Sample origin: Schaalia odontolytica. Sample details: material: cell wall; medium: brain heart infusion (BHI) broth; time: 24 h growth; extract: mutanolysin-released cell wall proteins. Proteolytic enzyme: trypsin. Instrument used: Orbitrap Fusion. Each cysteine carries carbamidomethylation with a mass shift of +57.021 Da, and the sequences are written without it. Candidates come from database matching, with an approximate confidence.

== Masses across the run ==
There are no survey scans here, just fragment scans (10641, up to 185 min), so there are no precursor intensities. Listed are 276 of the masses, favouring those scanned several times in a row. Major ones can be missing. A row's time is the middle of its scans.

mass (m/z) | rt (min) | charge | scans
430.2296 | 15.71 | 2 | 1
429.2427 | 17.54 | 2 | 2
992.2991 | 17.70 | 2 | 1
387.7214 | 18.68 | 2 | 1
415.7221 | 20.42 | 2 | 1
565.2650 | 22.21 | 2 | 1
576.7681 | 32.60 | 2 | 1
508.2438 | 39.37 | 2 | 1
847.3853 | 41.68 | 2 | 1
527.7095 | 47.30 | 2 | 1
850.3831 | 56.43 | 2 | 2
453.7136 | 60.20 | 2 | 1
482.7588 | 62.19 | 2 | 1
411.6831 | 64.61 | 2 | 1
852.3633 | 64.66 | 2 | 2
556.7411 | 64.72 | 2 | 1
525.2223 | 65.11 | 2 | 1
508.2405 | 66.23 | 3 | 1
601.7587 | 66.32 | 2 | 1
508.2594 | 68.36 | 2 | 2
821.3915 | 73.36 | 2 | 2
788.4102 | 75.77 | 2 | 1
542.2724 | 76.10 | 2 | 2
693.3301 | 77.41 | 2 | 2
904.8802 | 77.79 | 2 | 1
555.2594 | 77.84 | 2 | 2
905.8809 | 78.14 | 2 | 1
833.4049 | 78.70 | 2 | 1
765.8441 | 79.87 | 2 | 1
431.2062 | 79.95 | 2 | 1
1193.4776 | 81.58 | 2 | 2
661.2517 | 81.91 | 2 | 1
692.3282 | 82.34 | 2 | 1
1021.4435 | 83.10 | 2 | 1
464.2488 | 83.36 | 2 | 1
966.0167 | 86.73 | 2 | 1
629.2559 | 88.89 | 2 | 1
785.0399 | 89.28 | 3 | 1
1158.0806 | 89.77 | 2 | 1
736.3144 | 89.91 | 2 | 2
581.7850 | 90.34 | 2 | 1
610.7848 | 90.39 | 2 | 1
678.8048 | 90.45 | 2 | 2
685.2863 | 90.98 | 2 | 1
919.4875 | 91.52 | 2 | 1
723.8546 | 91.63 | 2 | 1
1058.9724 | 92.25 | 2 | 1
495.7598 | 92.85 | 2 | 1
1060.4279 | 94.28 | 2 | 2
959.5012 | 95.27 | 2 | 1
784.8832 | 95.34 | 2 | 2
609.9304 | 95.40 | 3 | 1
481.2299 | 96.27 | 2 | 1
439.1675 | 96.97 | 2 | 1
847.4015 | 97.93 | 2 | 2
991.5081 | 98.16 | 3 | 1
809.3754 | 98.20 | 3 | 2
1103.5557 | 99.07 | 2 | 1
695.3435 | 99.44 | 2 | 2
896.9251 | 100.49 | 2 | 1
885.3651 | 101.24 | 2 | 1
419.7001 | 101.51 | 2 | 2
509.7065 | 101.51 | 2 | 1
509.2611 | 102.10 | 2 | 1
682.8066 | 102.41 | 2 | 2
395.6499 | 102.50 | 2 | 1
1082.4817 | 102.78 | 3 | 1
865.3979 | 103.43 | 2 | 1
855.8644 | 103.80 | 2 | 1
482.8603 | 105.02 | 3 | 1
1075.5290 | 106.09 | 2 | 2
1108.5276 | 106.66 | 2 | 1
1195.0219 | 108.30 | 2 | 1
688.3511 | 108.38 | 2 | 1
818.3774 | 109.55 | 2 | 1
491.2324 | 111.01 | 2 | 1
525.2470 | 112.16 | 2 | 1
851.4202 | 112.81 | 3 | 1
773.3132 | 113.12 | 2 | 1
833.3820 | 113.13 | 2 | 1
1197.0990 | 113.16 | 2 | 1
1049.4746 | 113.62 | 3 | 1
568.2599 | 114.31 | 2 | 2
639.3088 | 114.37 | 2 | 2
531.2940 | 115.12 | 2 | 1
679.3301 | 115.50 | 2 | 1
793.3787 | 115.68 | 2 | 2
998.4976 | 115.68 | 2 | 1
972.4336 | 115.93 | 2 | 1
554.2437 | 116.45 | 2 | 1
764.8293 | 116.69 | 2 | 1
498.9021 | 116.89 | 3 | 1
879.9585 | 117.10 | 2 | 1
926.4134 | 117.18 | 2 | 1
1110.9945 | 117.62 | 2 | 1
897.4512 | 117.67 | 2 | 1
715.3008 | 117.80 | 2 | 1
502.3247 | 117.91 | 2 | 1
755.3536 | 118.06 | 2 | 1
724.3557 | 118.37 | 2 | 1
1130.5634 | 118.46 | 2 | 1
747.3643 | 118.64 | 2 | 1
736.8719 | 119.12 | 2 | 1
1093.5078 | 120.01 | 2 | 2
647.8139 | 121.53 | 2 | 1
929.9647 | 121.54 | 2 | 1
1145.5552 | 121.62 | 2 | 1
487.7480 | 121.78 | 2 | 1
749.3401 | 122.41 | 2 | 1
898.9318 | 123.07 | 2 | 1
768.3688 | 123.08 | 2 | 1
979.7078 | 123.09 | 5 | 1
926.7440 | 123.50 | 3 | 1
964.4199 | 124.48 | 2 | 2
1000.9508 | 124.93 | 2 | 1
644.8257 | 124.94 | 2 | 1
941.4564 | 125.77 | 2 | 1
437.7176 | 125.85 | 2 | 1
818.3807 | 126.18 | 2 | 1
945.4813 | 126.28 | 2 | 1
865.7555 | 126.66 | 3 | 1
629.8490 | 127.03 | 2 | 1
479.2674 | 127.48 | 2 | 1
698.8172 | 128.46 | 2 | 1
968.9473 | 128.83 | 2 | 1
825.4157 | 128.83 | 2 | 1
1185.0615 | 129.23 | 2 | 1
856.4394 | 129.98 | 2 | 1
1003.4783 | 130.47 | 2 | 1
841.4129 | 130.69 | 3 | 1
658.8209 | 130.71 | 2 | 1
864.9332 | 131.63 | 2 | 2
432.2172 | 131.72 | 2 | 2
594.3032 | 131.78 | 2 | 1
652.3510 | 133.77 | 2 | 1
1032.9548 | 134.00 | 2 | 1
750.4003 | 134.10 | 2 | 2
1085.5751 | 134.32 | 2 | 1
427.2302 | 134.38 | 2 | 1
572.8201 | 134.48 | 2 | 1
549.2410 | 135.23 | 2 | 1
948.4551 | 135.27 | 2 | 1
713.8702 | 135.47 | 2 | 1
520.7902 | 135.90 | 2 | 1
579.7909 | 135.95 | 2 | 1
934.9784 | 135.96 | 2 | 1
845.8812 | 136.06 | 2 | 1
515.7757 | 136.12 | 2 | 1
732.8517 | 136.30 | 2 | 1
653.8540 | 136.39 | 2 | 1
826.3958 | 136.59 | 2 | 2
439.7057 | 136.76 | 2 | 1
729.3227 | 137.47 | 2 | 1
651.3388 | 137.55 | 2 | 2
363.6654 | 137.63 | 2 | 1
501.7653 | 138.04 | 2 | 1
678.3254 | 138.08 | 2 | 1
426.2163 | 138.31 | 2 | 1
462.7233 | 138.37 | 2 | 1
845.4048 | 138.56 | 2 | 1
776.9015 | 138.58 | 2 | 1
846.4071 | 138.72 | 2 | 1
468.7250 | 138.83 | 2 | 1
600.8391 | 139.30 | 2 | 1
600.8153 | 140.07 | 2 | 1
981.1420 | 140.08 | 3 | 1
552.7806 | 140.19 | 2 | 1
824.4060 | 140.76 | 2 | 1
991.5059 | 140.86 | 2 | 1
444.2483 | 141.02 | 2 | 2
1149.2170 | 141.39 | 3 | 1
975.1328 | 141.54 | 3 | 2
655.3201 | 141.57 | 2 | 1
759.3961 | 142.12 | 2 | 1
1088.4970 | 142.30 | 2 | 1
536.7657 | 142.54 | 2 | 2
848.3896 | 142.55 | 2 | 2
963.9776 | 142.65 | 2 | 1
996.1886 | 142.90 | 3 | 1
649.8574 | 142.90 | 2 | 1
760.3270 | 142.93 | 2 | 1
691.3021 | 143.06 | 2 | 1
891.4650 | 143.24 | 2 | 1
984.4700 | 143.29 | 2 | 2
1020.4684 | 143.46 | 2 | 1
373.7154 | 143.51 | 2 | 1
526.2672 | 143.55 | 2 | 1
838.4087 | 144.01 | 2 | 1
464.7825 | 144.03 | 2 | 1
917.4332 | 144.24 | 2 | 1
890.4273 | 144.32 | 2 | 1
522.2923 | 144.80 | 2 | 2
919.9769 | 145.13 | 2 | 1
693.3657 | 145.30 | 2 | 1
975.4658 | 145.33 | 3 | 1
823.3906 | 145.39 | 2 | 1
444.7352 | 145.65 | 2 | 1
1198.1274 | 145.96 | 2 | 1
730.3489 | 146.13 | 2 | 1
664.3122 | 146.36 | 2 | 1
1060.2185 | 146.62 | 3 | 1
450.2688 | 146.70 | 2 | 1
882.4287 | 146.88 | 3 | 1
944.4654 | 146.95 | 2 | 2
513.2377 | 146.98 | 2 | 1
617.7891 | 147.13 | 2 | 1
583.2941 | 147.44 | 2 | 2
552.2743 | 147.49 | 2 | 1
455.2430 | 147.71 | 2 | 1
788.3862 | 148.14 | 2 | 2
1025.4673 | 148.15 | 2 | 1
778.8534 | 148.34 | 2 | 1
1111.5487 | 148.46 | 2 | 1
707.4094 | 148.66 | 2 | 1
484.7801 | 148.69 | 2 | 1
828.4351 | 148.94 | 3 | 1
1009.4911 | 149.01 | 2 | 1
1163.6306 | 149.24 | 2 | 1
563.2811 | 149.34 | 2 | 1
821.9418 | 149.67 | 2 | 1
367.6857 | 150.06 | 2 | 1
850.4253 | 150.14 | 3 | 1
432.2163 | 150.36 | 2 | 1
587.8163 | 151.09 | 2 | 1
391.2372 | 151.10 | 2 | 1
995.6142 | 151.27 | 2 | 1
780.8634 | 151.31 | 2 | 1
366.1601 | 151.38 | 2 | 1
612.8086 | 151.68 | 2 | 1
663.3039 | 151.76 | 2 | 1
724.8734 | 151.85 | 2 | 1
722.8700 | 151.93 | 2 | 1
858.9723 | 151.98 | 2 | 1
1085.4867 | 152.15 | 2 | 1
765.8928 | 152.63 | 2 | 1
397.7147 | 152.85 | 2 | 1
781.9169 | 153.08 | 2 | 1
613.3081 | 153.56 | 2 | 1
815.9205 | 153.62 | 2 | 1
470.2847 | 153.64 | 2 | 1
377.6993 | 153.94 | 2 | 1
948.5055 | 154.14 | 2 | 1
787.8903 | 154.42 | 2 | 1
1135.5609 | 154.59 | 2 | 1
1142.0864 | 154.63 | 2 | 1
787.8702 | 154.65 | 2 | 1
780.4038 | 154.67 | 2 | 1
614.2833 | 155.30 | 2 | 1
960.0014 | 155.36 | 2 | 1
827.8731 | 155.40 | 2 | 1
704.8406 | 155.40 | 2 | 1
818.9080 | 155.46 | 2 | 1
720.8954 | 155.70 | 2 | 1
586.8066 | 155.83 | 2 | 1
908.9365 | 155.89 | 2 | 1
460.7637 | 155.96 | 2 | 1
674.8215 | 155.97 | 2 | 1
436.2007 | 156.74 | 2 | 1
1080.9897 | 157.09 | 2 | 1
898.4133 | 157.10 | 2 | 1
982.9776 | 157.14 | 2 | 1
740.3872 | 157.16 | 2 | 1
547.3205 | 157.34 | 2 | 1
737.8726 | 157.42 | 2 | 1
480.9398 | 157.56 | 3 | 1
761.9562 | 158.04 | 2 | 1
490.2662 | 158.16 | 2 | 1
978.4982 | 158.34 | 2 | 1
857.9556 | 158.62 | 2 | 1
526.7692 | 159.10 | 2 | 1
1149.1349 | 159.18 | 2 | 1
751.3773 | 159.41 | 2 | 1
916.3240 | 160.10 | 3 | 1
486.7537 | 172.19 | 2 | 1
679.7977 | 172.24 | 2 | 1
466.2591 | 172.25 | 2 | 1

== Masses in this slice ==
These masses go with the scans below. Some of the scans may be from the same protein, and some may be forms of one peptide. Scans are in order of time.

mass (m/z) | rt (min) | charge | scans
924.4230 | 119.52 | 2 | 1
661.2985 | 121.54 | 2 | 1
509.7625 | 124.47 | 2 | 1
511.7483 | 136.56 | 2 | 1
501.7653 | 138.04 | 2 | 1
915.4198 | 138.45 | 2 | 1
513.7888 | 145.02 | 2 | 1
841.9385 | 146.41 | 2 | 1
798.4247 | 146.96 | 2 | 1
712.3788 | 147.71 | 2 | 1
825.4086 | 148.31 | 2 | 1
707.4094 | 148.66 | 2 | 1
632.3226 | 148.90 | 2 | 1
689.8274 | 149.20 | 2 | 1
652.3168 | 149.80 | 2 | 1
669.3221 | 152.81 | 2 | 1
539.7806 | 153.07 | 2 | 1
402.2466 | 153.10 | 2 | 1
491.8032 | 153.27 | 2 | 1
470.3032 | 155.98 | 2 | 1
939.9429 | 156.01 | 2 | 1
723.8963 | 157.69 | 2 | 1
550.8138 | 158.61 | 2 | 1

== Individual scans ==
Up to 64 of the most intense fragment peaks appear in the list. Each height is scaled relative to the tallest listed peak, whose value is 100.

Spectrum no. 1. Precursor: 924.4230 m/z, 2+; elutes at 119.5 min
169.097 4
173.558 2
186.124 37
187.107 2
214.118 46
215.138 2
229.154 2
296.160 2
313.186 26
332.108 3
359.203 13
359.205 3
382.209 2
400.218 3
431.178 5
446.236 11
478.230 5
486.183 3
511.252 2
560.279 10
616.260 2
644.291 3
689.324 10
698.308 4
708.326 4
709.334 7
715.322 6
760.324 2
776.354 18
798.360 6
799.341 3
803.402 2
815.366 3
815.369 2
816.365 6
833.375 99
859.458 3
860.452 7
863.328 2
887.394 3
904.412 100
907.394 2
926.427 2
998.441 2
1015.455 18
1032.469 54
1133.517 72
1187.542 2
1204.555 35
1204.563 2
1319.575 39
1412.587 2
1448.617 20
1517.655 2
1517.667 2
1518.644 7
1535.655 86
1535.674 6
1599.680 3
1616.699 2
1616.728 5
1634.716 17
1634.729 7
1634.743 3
Assigned peaks:
- y(3), 359.203
- y(4), 446.236
- y(5), 560.279
- y(6), 689.324
- y(7), 776.354
- y(8), 833.375
- y(9), 904.412
- y(10), 1032.469
- y(11), 1133.517
- y(12), 1204.555
- y(13), 1319.575
- y(14), 1448.617
- y(15), 1535.655
- y(16), 1634.729
- b(2), 214.118
- b(3), 313.186
- b(4), 400.218
- b(6), 644.291
- b(7), 715.322
- b(8), 816.365
- y(8)-H2O, 815.366
- y(15)-H2O, 1517.655
- y(16)-H2O, 1616.728
- b(3)-NH3, 296.160
- b(4)-H2O, 382.209
- b(5)-H2O, 511.252
- b(8)-H2O, 798.360
- b(8)-NH3, 799.341
- b(9)-H2O, 926.427
- b(10)-NH3, 998.441
- a(2), 186.124
- int. VS-H2O, 169.097
- int. VS, 187.107
- int. SED, 332.108
- int. VSED, 431.178
Candidates, best first:
* NVVSEDATQAGSENSPSR | 99%

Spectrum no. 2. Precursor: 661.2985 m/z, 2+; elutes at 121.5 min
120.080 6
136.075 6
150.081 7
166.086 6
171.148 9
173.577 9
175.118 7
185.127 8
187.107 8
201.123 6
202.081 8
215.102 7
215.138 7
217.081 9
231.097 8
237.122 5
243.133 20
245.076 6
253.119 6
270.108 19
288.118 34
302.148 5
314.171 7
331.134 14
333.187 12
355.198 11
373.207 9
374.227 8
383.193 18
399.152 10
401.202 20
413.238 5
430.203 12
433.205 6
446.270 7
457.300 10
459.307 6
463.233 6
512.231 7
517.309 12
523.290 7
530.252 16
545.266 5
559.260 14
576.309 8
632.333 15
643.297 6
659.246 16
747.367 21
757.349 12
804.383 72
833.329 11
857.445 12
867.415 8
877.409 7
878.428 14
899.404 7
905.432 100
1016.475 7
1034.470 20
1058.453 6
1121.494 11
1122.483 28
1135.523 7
Assigned peaks:
- y(1), 175.118
- y(3), 333.187
- y(4), 446.270
- y(5), 517.309
- y(6), 632.333
- y(7), 747.367
- y(8), 804.383
- y(9), 905.432
- y(10), 1034.470
- y(11), 1135.523
- b(3), 288.118
- y(10)-H2O, 1016.475
- y(11)-H2O^2, 559.260
- b(3)-H2O, 270.108
- b(4)-H2O, 399.152
- int. AI, 185.127
- int. DT, 217.081
- int. TE, 231.097
Candidates, best first:
* ADTETGDDAIASR | 99%

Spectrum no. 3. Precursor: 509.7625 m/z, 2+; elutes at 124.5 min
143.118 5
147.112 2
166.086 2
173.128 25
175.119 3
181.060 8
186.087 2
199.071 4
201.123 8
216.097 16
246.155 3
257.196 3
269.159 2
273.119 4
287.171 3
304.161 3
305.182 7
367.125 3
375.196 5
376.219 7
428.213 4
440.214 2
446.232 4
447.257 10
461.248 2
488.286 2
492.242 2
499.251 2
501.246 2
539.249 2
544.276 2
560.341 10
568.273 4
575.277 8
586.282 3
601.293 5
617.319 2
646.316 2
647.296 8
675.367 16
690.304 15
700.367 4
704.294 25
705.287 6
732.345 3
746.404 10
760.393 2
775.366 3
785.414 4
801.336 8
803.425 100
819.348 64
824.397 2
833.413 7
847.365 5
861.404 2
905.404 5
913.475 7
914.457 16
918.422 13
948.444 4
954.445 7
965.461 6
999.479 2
Assigned peaks:
- y(1), 147.112
- y(3), 305.182
- y(4), 376.219
- y(5), 447.257
- y(6), 560.341
- y(7), 675.367
- y(8), 746.404
- y(9), 803.425
- b(2), 216.097
- b(3), 273.119
- y(2)-NH3, 201.123
- y(3)-H2O, 287.171
- y(9)-H2O, 785.414
- y(10)-H2O, 913.475
- y(10)-NH3, 914.457
- b(2)-NH3, 199.071
- prec-NH3^2, 501.246
- int. QG, 186.087
Candidates, best first:
* SQGADLAASAK | 99%

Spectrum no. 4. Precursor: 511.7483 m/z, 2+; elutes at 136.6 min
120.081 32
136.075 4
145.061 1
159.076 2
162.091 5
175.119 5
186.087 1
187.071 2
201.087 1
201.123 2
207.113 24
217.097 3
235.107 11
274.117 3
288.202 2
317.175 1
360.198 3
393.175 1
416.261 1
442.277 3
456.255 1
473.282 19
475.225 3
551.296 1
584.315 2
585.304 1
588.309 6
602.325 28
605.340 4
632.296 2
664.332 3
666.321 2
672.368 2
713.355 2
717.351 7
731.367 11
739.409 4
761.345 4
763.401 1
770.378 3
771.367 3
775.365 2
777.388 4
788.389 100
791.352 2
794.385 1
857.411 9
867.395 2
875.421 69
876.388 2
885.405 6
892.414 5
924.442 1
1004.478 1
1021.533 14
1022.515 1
Assigned peaks:
- y(1), 175.119
- y(3), 360.198
- y(4), 475.225
- y(5), 588.309
- y(6), 717.351
- y(7), 788.389
- b(2), 235.107
- y(7)-H2O, 770.378
- y(7)-NH3, 771.367
- b(2)-H2O, 217.097
- a(2), 207.113
- Y immonium, 136.075
Candidates, best first:
* AYAEIDGQR | 95%

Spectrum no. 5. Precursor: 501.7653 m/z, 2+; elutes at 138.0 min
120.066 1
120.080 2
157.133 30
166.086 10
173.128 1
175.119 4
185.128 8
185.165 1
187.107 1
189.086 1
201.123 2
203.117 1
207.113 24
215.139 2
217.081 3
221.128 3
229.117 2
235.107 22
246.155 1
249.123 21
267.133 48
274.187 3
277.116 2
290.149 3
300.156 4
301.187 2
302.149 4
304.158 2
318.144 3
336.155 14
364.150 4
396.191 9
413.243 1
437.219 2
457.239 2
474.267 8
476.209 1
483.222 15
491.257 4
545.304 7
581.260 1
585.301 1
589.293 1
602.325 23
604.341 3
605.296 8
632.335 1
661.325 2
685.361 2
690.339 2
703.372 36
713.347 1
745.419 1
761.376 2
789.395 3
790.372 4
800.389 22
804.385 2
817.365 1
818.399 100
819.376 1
Assigned peaks:
- y(1), 175.119
- y(2), 304.158
- y(4), 474.267
- y(5), 545.304
- y(6), 602.325
- y(7), 703.372
- y(8), 818.399
- b(2), 185.128
- b(3), 300.156
- y(4)-NH3, 457.239
- y(6)-NH3, 585.301
- y(7)-H2O, 685.361
- y(8)-H2O, 800.389
- a(2), 157.133
- int. DT-CO, 189.086
- int. ID-CO, 201.123
- int. DT, 217.081
- int. ID, 229.117
Candidates, best first:
* AIDTGAGLER | 99%

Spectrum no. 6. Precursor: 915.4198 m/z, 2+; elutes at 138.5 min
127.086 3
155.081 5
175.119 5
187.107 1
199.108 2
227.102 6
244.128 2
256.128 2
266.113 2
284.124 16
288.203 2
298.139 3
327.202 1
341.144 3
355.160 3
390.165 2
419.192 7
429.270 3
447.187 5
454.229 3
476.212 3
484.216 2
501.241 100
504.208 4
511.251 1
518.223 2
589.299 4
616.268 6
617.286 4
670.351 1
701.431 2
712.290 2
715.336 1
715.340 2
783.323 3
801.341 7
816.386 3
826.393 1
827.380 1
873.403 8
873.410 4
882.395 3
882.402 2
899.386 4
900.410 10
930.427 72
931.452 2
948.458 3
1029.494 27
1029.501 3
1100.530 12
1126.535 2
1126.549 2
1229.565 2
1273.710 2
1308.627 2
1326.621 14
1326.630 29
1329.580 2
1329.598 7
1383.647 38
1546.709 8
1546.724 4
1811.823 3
Assigned peaks:
- y(1), 175.119
- y(5), 501.241
- y(6), 616.268
- y(7), 715.336
- y(8), 816.386
- y(9), 873.403
- y(10), 930.427
- y(11), 1029.494
- y(12), 1100.530
- y(13), 1229.565
- y(14), 1326.630
- y(15), 1383.647
- y(16), 1546.709
- b(2), 155.081
- b(3), 284.124
- b(4), 447.187
- b(5), 504.208
- b(8), 801.341
- b(9), 900.410
- b(14), 1329.598
- y(5)-NH3, 484.216
- y(14)-H2O, 1308.627
- b(3)-H2O, 266.113
- b(7)-H2O, 712.290
- b(8)-H2O, 783.323
- b(9)-H2O, 882.402
- a(2), 127.086
- a(3), 256.128
- a(4), 419.192
- a(5), 476.212
- int. PE-CO, 199.108
- int. PE, 227.102
- int. PEA, 298.139
- int. GPEA, 355.160
- int. PEY, 390.165
- int. PEAVG, 454.229
- int. PEAVGG, 511.251
Candidates, best first:
* GPEYGPEAVGGTVDPGGDR | 99%

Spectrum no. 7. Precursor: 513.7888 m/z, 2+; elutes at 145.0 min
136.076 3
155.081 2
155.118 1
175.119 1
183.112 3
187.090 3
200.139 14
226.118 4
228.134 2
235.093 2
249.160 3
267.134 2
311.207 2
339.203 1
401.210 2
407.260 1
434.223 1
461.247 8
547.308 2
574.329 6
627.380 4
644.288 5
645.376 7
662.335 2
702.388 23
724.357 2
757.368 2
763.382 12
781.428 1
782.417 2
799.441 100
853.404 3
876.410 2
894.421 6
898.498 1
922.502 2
Assigned peaks:
- y(1), 175.119
- y(4), 461.247
- y(5), 574.329
- y(7), 702.388
- y(8), 799.441
- b(2), 228.134
- b(8), 781.428
- y(8)-NH3, 782.417
- a(2), 200.139
- int. PG, 155.081
- int. PGA, 226.118
- int. LPGA, 339.203
Candidates, best first:
* NLPGAISQAR | 99%

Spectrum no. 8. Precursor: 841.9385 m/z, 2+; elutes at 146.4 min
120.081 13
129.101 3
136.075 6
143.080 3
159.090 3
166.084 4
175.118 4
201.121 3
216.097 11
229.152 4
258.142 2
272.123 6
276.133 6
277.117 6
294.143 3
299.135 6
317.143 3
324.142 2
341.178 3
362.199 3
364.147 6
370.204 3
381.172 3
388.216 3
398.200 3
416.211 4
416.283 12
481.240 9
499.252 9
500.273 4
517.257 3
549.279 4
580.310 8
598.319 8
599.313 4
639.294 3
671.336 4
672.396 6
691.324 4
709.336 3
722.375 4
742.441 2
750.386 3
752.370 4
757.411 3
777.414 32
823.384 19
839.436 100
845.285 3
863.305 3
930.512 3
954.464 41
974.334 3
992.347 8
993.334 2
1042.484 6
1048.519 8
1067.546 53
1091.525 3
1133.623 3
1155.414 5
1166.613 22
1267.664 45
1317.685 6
Assigned peaks:
- y(1), 175.118
- y(4), 500.273
- y(6), 671.336
- y(8), 839.436
- y(9), 954.464
- y(10), 1067.546
- y(11), 1166.613
- y(12), 1267.664
- b(4), 317.143
- b(5), 416.211
- b(6), 517.257
- b(4)-H2O, 299.135
- b(5)-H2O, 398.200
- b(6)-H2O, 499.252
- b(7)-H2O, 598.319
- a(5), 388.216
- int. VT, 201.121
- int. TGV, 258.142
Candidates, best first:
* SATGVTVIDPAGNPVER | 98%

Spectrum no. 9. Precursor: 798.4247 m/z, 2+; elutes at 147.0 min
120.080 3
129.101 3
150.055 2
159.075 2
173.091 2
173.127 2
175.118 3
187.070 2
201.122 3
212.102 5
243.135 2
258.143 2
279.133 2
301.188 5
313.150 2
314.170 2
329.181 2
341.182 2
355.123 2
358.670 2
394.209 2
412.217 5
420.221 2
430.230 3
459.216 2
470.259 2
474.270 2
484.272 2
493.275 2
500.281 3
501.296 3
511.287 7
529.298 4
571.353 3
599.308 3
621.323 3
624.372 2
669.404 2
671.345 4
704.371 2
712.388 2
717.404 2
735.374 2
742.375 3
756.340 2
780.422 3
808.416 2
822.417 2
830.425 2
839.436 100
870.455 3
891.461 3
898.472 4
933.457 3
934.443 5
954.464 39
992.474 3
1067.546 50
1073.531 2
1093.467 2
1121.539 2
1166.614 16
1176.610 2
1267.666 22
Relative to scan 8, the neutral mass is about 87.03 Da lighter. The peaks in common include scan 8's y(1), y(4), y(6), y(8), y(9), y(10), y(11) and y(12). Shifted by that mass: that scan's b(5) to 329.181 (b(4) here), b(6) to 430.230 (b(5) here).
Assigned peaks:
- y(1), 175.118
- y(4), 500.281
- y(6), 671.345
- y(7), 742.375
- y(8), 839.436
- y(8)^2, 420.221
- y(9), 954.464
- y(10), 1067.546
- y(11), 1166.614
- y(12), 1267.666
- b(2), 173.091
- b(4), 329.181
- b(5), 430.230
- b(6), 529.298
- y(8)-NH3, 822.417
- b(3)-H2O, 212.102
- b(5)-H2O, 412.217
- b(6)-H2O, 511.287
- b(7)-H2O, 624.372
- a(4), 301.188
- int. TG, 159.075
- int. VT-CO, 173.127
- int. VT, 201.122
- int. TGV, 258.143
Candidates, best first:
* ATGVTVIDPAGNPVER | 99%

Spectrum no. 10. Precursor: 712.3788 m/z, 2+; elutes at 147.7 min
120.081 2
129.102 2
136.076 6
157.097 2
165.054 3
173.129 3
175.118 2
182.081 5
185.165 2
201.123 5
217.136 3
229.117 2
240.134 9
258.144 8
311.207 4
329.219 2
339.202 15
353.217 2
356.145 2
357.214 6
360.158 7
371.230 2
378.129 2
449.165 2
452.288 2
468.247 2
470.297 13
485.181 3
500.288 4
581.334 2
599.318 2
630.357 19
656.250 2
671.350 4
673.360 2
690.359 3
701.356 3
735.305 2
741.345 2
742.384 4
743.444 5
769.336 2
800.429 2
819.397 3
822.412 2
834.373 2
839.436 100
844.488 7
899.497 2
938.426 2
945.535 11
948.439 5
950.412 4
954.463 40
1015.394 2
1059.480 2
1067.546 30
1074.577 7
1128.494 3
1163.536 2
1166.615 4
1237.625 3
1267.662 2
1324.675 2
Compared with scan 9, the neutral mass is about 172.09 Da lighter. Recurring here: that scan's y(1), y(6), y(7), y(8), y(9), y(10), y(11) and y(12). Shifted by that mass: scan 9's b(5) to 258.144 (b(3) here), b(6) to 357.214 (b(4) here).
Assigned peaks:
- y(1), 175.118
- y(6), 671.350
- y(7), 742.384
- y(8), 839.436
- y(9), 954.463
- y(10), 1067.546
- y(11), 1166.615
- y(12), 1267.662
- b(2), 157.097
- b(3), 258.144
- b(4), 357.214
- b(5), 470.297
- y(8)-NH3, 822.412
- b(3)-H2O, 240.134
- b(4)-H2O, 339.202
- b(5)-H2O, 452.288
- a(2), 129.102
- a(4), 329.219
- int. VT-CO, 173.129
- int. VT, 201.123
- int. ID, 229.117
Candidates, best first:
* GVTVIDPAGNPVER | 99%

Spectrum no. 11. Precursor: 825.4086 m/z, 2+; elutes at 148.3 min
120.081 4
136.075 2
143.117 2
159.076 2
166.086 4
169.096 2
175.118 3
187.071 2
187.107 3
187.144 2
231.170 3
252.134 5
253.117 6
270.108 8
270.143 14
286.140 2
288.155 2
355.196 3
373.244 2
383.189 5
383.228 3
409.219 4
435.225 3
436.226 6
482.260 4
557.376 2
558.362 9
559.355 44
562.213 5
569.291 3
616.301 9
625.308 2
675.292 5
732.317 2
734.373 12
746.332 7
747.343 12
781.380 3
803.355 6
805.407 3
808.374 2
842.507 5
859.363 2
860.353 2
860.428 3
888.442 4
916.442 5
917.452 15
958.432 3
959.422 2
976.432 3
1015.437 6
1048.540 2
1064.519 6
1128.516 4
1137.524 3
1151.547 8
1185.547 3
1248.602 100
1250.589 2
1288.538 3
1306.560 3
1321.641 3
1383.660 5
Assigned peaks:
- y(1), 175.118
- y(9), 1048.540
- y(12), 1321.641
Candidates, best first:
* ISQSGETMDTIQAIR | 35%

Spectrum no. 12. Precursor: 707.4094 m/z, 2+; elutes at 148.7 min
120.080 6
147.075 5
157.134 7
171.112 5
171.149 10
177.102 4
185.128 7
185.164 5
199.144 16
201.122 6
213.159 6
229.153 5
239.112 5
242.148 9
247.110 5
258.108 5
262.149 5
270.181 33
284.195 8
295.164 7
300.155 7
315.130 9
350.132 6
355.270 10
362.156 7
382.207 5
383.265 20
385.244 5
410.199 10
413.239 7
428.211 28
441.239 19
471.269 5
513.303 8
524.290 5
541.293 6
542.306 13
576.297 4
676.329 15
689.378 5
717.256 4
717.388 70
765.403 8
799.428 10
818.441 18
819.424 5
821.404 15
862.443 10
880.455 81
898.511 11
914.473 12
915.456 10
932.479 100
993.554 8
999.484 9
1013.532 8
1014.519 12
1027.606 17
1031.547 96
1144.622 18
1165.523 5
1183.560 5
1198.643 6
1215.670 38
Assigned peaks:
- y(2), 262.149
- y(7), 717.388
- y(8), 818.441
- y(9), 932.479
- y(10), 1031.547
- y(11), 1144.622
- y(12), 1215.670
- b(2), 199.144
- b(3), 270.181
- b(4), 383.265
- y(9)-H2O, 914.473
- y(9)-NH3, 915.456
- y(10)-H2O, 1013.532
- y(10)-NH3, 1014.519
- y(12)-NH3, 1198.643
- a(2), 171.149
- a(4), 355.270
- int. AI-CO, 157.134
- int. VA, 171.112
- int. AI, 185.128
- int. IV-CO, 185.164
- int. IS, 201.122
- int. IV, 213.159
- int. VAI, 284.195
Candidates, best first:
* VVAIVNTPGSTISR | 99%

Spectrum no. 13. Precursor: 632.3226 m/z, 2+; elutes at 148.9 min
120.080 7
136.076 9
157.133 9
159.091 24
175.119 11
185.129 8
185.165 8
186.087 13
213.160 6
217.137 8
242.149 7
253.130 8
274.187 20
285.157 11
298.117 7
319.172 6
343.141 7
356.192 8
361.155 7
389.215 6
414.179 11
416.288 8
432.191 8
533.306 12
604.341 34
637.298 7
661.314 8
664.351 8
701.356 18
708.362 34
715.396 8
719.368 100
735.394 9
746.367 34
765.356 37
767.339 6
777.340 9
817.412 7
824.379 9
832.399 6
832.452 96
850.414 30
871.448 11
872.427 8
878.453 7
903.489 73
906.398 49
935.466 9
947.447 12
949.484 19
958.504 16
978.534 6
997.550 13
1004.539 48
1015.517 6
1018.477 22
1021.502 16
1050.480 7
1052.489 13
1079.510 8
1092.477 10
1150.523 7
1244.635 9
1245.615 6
Assigned peaks:
- y(1), 175.119
- y(5), 533.306
- y(6), 604.341
- y(7), 719.368
- y(8), 832.452
- y(9), 903.489
- y(10), 1004.539
- b(4), 361.155
- b(5), 432.191
- y(7)-H2O, 701.356
- b(4)-H2O, 343.141
- b(5)-H2O, 414.179
Candidates, best first:
* AGMTAIDASLASR | 99%

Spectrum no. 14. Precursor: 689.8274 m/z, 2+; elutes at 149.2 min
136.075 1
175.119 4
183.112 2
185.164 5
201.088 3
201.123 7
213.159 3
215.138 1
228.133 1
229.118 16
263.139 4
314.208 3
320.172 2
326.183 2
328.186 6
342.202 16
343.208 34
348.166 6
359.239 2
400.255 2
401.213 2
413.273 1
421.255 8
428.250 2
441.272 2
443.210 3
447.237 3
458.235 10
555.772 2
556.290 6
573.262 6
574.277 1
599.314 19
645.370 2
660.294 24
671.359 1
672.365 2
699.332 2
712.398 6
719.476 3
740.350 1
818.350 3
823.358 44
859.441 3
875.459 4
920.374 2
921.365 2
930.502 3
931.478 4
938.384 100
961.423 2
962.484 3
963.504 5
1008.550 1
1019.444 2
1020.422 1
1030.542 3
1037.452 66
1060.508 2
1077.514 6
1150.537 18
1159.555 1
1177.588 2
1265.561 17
Assigned peaks:
- y(1), 175.119
- y(3), 343.208
- y(4), 458.235
- y(5), 573.262
- y(6), 660.294
- y(7), 823.358
- y(8), 938.384
- y(9), 1037.452
- y(10), 1150.537
- y(11), 1265.561
- b(2), 229.118
- b(3), 342.202
- b(4), 441.272
- y(3)-NH3, 326.183
- y(8)-H2O, 920.374
- y(8)-NH3, 921.365
- y(9)-H2O, 1019.444
- y(9)-NH3, 1020.422
- a(2), 201.123
- a(3), 314.208
- a(4), 413.273
- int. IV-CO, 185.164
- int. IV, 213.159
- int. DIV, 328.186
- int. DIVD, 443.210
- Y immonium, 136.075
Candidates, best first:
* IDIVDYSDDPAR | 99%

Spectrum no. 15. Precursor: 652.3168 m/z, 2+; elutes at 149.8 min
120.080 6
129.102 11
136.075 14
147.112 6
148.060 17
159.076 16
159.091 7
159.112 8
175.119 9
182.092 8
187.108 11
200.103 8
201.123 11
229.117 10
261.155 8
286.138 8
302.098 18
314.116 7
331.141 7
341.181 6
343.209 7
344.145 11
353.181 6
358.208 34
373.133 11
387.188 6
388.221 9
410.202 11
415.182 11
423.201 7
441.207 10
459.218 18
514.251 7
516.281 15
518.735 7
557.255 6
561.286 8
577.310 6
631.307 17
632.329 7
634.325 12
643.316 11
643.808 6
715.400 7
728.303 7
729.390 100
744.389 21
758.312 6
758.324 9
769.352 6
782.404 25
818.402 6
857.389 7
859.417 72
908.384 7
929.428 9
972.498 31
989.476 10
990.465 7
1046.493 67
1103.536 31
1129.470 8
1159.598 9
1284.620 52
Assigned peaks:
- y(1), 175.119
- y(6), 632.329
- y(7), 729.390
- y(9), 989.476
- y(10), 1046.493
- b(2), 159.076
- prec-H2O^2, 643.316
- prec-NH3^2, 643.808
- int. VGE, 286.138
Candidates, best first:
* SAVGEMPSADALR | 99%

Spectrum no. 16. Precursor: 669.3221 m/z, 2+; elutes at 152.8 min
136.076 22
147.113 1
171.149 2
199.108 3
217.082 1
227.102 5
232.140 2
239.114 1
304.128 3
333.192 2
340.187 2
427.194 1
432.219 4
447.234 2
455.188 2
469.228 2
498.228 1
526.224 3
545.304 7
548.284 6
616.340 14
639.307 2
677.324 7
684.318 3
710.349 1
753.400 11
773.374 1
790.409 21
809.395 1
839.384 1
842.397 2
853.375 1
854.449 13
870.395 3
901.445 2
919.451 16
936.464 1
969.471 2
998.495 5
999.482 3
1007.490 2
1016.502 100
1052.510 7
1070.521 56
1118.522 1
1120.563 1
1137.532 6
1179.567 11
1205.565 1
Assigned peaks:
- y(1), 147.113
- y(2), 333.192
- y(3), 447.234
- y(4), 548.284
- y(5), 677.324
- y(6), 790.409
- y(7), 919.451
- y(8), 1016.502
- y(9), 1179.567
- y(7)-H2O, 901.445
- y(8)-H2O, 998.495
- y(8)-NH3, 999.482
- b(3)-H2O, 304.128
- int. PE-CO, 199.108
- int. PE, 227.102
- int. PEL, 340.187
- int. PELE, 469.228
- int. PELETN, 684.318
- Y immonium, 136.076
Candidates, best first:
* ASYPELETNWK | 99%

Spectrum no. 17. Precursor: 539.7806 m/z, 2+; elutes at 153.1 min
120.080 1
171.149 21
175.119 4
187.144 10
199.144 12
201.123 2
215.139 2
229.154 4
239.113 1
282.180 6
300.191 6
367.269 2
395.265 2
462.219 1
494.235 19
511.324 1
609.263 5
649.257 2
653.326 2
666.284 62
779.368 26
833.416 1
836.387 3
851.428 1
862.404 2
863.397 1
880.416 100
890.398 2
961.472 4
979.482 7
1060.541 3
Assigned peaks:
- y(1), 175.119
- y(4), 494.235
- y(5), 609.263
- y(6), 666.284
- y(7), 779.368
- y(8), 880.416
- y(9), 979.482
- b(2), 199.144
- b(3), 300.191
- y(6)-NH3, 649.257
- y(8)-H2O, 862.404
- y(8)-NH3, 863.397
- y(9)-H2O, 961.472
- b(3)-H2O, 282.180
- b(4)-H2O, 395.265
- a(2), 171.149
- int. TI-CO, 187.144
- int. VT, 201.123
- int. TI, 215.139
- F immonium, 120.080
Candidates, best first:
* VVTIGDGFDR | 99%

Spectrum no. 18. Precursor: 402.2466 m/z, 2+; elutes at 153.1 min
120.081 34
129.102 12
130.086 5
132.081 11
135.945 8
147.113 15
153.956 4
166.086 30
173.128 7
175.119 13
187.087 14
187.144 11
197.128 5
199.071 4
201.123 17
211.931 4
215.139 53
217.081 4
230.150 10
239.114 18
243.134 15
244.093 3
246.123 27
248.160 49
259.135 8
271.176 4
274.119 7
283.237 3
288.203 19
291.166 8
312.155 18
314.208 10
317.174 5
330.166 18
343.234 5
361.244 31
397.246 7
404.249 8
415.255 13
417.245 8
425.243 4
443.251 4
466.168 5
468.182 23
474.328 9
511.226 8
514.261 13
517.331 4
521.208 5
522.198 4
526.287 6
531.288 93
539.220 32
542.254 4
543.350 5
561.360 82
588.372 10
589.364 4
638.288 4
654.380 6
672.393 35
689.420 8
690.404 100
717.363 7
Assigned peaks:
- y(1), 147.113
- y(2), 248.160
- y(3), 361.244
- y(4), 474.328
- y(5), 561.360
- y(6), 690.404
- b(2), 243.134
- b(3), 330.166
- b(4), 443.251
- y(1)-H2O, 129.102
- y(1)-NH3, 130.086
- y(2)-H2O, 230.150
- y(3)-H2O, 343.234
- y(5)-H2O, 543.350
- y(6)-H2O, 672.393
- b(3)-H2O, 312.155
- b(4)-H2O, 425.243
- a(2), 215.139
- a(4), 415.255
- int. SL-CO, 173.128
- int. ES-H2O, 199.071
- int. SL, 201.123
- int. ES, 217.081
- int. SLL, 314.208
Candidates, best first:
* IESLLTK | 99%

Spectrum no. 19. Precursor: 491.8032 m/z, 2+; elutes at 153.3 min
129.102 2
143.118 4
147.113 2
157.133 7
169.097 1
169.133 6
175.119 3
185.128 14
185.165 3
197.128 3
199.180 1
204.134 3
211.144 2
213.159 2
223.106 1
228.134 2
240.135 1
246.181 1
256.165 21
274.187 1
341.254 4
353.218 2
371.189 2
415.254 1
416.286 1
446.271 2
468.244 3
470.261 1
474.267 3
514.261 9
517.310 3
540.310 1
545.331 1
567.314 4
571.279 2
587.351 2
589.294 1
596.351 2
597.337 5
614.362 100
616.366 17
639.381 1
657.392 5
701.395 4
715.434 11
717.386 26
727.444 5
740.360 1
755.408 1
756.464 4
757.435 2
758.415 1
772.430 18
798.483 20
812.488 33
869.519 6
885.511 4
Assigned peaks:
- y(1), 175.119
- y(4), 446.271
- y(5), 517.310
- y(6), 614.362
- y(7), 727.444
- y(8), 798.483
- y(9), 869.519
- b(2), 185.128
- b(3), 256.165
- y(6)-H2O, 596.351
- y(6)-NH3, 597.337
- a(2), 157.133
- int. PA, 169.097
- int. IP, 211.144
- int. PAA, 240.135
- int. AAIP, 353.218
Candidates, best first:
* LAAIPAAISR | 90%

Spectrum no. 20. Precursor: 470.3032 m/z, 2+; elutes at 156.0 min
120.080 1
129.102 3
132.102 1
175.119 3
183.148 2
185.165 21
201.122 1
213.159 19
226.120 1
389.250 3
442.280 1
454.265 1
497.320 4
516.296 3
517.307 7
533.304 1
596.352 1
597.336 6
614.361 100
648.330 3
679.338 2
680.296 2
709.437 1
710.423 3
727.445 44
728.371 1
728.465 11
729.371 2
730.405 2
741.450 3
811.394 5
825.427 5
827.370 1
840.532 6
Assigned peaks:
- y(1), 175.119
- y(3), 389.250
- y(4), 517.307
- y(5), 614.361
- y(6), 727.445
- y(7), 840.532
- b(2), 213.159
- y(5)-H2O, 596.352
- y(5)-NH3, 597.336
- y(6)-H2O, 709.437
- y(6)-NH3, 710.423
- a(2), 185.165
- int. PQ, 226.120
Candidates, best first:
* VILPQTLR | 99%

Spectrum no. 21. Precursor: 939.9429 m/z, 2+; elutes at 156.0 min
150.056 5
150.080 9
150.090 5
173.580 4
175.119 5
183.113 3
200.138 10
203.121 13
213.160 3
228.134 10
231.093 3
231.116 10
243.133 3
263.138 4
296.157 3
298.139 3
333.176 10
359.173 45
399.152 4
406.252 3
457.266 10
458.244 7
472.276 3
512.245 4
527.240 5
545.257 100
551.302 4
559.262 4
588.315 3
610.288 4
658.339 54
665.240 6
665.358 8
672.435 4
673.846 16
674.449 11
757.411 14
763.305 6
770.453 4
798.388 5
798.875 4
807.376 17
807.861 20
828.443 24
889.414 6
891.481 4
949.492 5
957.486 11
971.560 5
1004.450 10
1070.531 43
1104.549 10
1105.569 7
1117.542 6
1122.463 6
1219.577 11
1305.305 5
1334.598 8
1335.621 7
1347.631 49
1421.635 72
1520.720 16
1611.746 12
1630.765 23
Assigned peaks:
- y(3), 333.176
- y(5), 545.257
- y(6), 658.339
- y(7), 757.411
- y(8), 828.443
- y(9), 957.486
- y(10), 1104.549
- y(11), 1219.577
- y(11)^2, 610.288
- y(12), 1334.598
- y(13), 1421.635
- y(14), 1520.720
- b(2), 231.116
- b(3), 359.173
- b(4), 458.244
- b(10), 1122.463
- y(5)-H2O, 527.240
- y(15)-H2O, 1630.765
- a(2), 203.121
- int. VQ-CO, 200.138
- int. VL, 213.160
- int. VQ, 228.134
- int. PDGE, 399.152
Candidates, best first:
* MVQVSDDFEAVLPDGEK | 99%

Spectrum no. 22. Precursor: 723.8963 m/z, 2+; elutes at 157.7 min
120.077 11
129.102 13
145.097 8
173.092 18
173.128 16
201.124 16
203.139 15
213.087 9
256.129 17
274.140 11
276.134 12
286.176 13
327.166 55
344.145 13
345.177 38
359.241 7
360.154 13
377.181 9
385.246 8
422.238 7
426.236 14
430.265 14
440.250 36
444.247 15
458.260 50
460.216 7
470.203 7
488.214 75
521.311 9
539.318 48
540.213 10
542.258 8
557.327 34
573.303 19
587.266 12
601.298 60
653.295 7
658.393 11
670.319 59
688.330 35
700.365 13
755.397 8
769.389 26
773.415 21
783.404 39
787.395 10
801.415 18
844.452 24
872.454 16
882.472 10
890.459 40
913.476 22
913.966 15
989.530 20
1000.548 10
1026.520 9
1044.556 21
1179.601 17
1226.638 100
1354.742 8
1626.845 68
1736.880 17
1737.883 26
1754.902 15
Assigned peaks:
- y(2), 203.139
- y(8), 890.459
- y(9), 989.530
- b(2), 173.092
- b(3), 274.140
- b(4), 345.177
- b(5), 458.260
- b(6), 557.327
- y(4)-H2O, 385.246
- y(8)-H2O, 872.454
- b(3)-H2O, 256.129
- b(4)-H2O, 327.166
- b(5)-H2O, 440.250
- b(6)-H2O, 539.318
- b(10)-H2O, 1026.520
- b(12)-H2O, 1226.638
- a(2), 145.097
- a(5), 430.265
- int. TAI, 286.176
- int. PDF, 360.154
- int. PDFQ, 488.214
- int. PDFQL, 601.298
- int. PDFQLS, 688.330
Candidates, best first:
* TATAIVPDFQLSLA | 99%

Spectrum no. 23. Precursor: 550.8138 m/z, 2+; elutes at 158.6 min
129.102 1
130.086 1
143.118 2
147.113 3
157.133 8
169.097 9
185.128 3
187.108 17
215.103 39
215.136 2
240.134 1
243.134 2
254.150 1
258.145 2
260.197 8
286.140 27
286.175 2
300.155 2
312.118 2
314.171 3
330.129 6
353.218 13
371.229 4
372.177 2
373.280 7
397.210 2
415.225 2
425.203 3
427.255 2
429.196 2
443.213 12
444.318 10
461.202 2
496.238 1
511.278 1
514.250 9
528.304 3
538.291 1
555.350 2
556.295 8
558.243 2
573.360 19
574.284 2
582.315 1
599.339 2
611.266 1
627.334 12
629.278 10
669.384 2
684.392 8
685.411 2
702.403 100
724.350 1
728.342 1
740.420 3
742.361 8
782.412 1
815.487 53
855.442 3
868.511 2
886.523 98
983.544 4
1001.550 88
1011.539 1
Assigned peaks:
- y(1), 147.113
- y(2), 260.197
- y(3), 373.280
- y(4), 444.318
- y(5), 573.360
- y(6), 702.403
- y(7), 815.487
- y(8), 886.523
- y(9), 1001.550
- b(2), 215.103
- b(3), 286.140
- b(7), 728.342
- y(1)-H2O, 129.102
- y(1)-NH3, 130.086
- y(5)-H2O, 555.350
- y(6)-H2O, 684.392
- y(8)-H2O, 868.511
- y(9)-H2O, 983.544
- a(2), 187.108
- a(3), 258.145
- int. AI-CO, 157.133
- int. AI, 185.128
- int. IE, 243.134
- int. DAI, 300.155
- int. EEA-H2O, 312.118
- int. AIE, 314.171
- int. EEA, 330.129
- int. IEE, 372.177
- int. EALL, 427.255
- int. DAIE, 429.196
- int. AIEE, 443.213
Candidates, best first:
* VDAIEEALLK | 99%

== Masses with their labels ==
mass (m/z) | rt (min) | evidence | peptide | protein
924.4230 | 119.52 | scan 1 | NVVSEDATQAGSENSPSR | alaS
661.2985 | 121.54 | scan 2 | ADTETGDDAIASR | nusA
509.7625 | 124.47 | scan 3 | SQGADLAASAK | alaS
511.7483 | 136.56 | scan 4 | AYAEIDGQR | alaS
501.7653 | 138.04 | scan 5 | AIDTGAGLER | alaS
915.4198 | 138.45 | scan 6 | GPEYGPEAVGGTVDPGGDR | alaS
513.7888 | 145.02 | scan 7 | NLPGAISQAR | nusA
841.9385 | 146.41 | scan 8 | SATGVTVIDPAGNPVER | glmS
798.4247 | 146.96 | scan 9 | ATGVTVIDPAGNPVER | glmS
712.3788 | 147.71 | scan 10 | GVTVIDPAGNPVER | glmS
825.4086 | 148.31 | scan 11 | ISQSGETMDTIQAIR (only a guess) | glmS, if the peptide is right
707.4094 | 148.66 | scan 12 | VVAIVNTPGSTISR | glmS
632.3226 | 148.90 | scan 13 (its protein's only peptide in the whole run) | AGMTAIDASLASR | atpH (rests on one peptide)
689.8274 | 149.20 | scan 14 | IDIVDYSDDPAR | nusA
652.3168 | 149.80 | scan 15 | SAVGEMPSADALR | alaS
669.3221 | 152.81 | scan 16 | ASYPELETNWK | alaS
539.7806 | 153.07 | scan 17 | VVTIGDGFDR | alaS
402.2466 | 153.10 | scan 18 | IESLLTK | alaS
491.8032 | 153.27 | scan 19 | LAAIPAAISR | glmS
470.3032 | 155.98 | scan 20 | VILPQTLR | Amino acid ABC transporter permease (A0A0V8RZA0)
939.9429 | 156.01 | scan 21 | MVQVSDDFEAVLPDGEK | nusA
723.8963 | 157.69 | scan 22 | TATAIVPDFQLSLA | nusA
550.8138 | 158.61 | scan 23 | VDAIEEALLK | nusA

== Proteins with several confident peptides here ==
- Scans 1, 3, 4, 5, 6, 15, 16, 17 and 18: 9 peptides of Alanine--tRNA ligase (alaS, A0A0V8RQR6). These scans cover residues 179-197, 229-238, 352-362, 570-578, 598-615, 677-686, 755-761, 779-789 and 799-811 of its 902 residues.
- Scans 2, 7, 14, 21, 22 and 23: 6 peptides of Transcription termination/antitermination protein NusA (nusA, A0A2I1HZZ4). These scans cover residues 23-32, 36-45, 129-145, 249-260, 283-296 and 319-331 of its 342 residues.
- Scans 8, 9, 10, 12 and 19: 5 peptides of Glutamine--fructose-6-phosphate aminotransferase [isomerizing] (glmS, A0A0V8RY21). These scans cover residues 241-257, 395-408 and 463-472 of its 637 residues. Scan 11 may belong here too.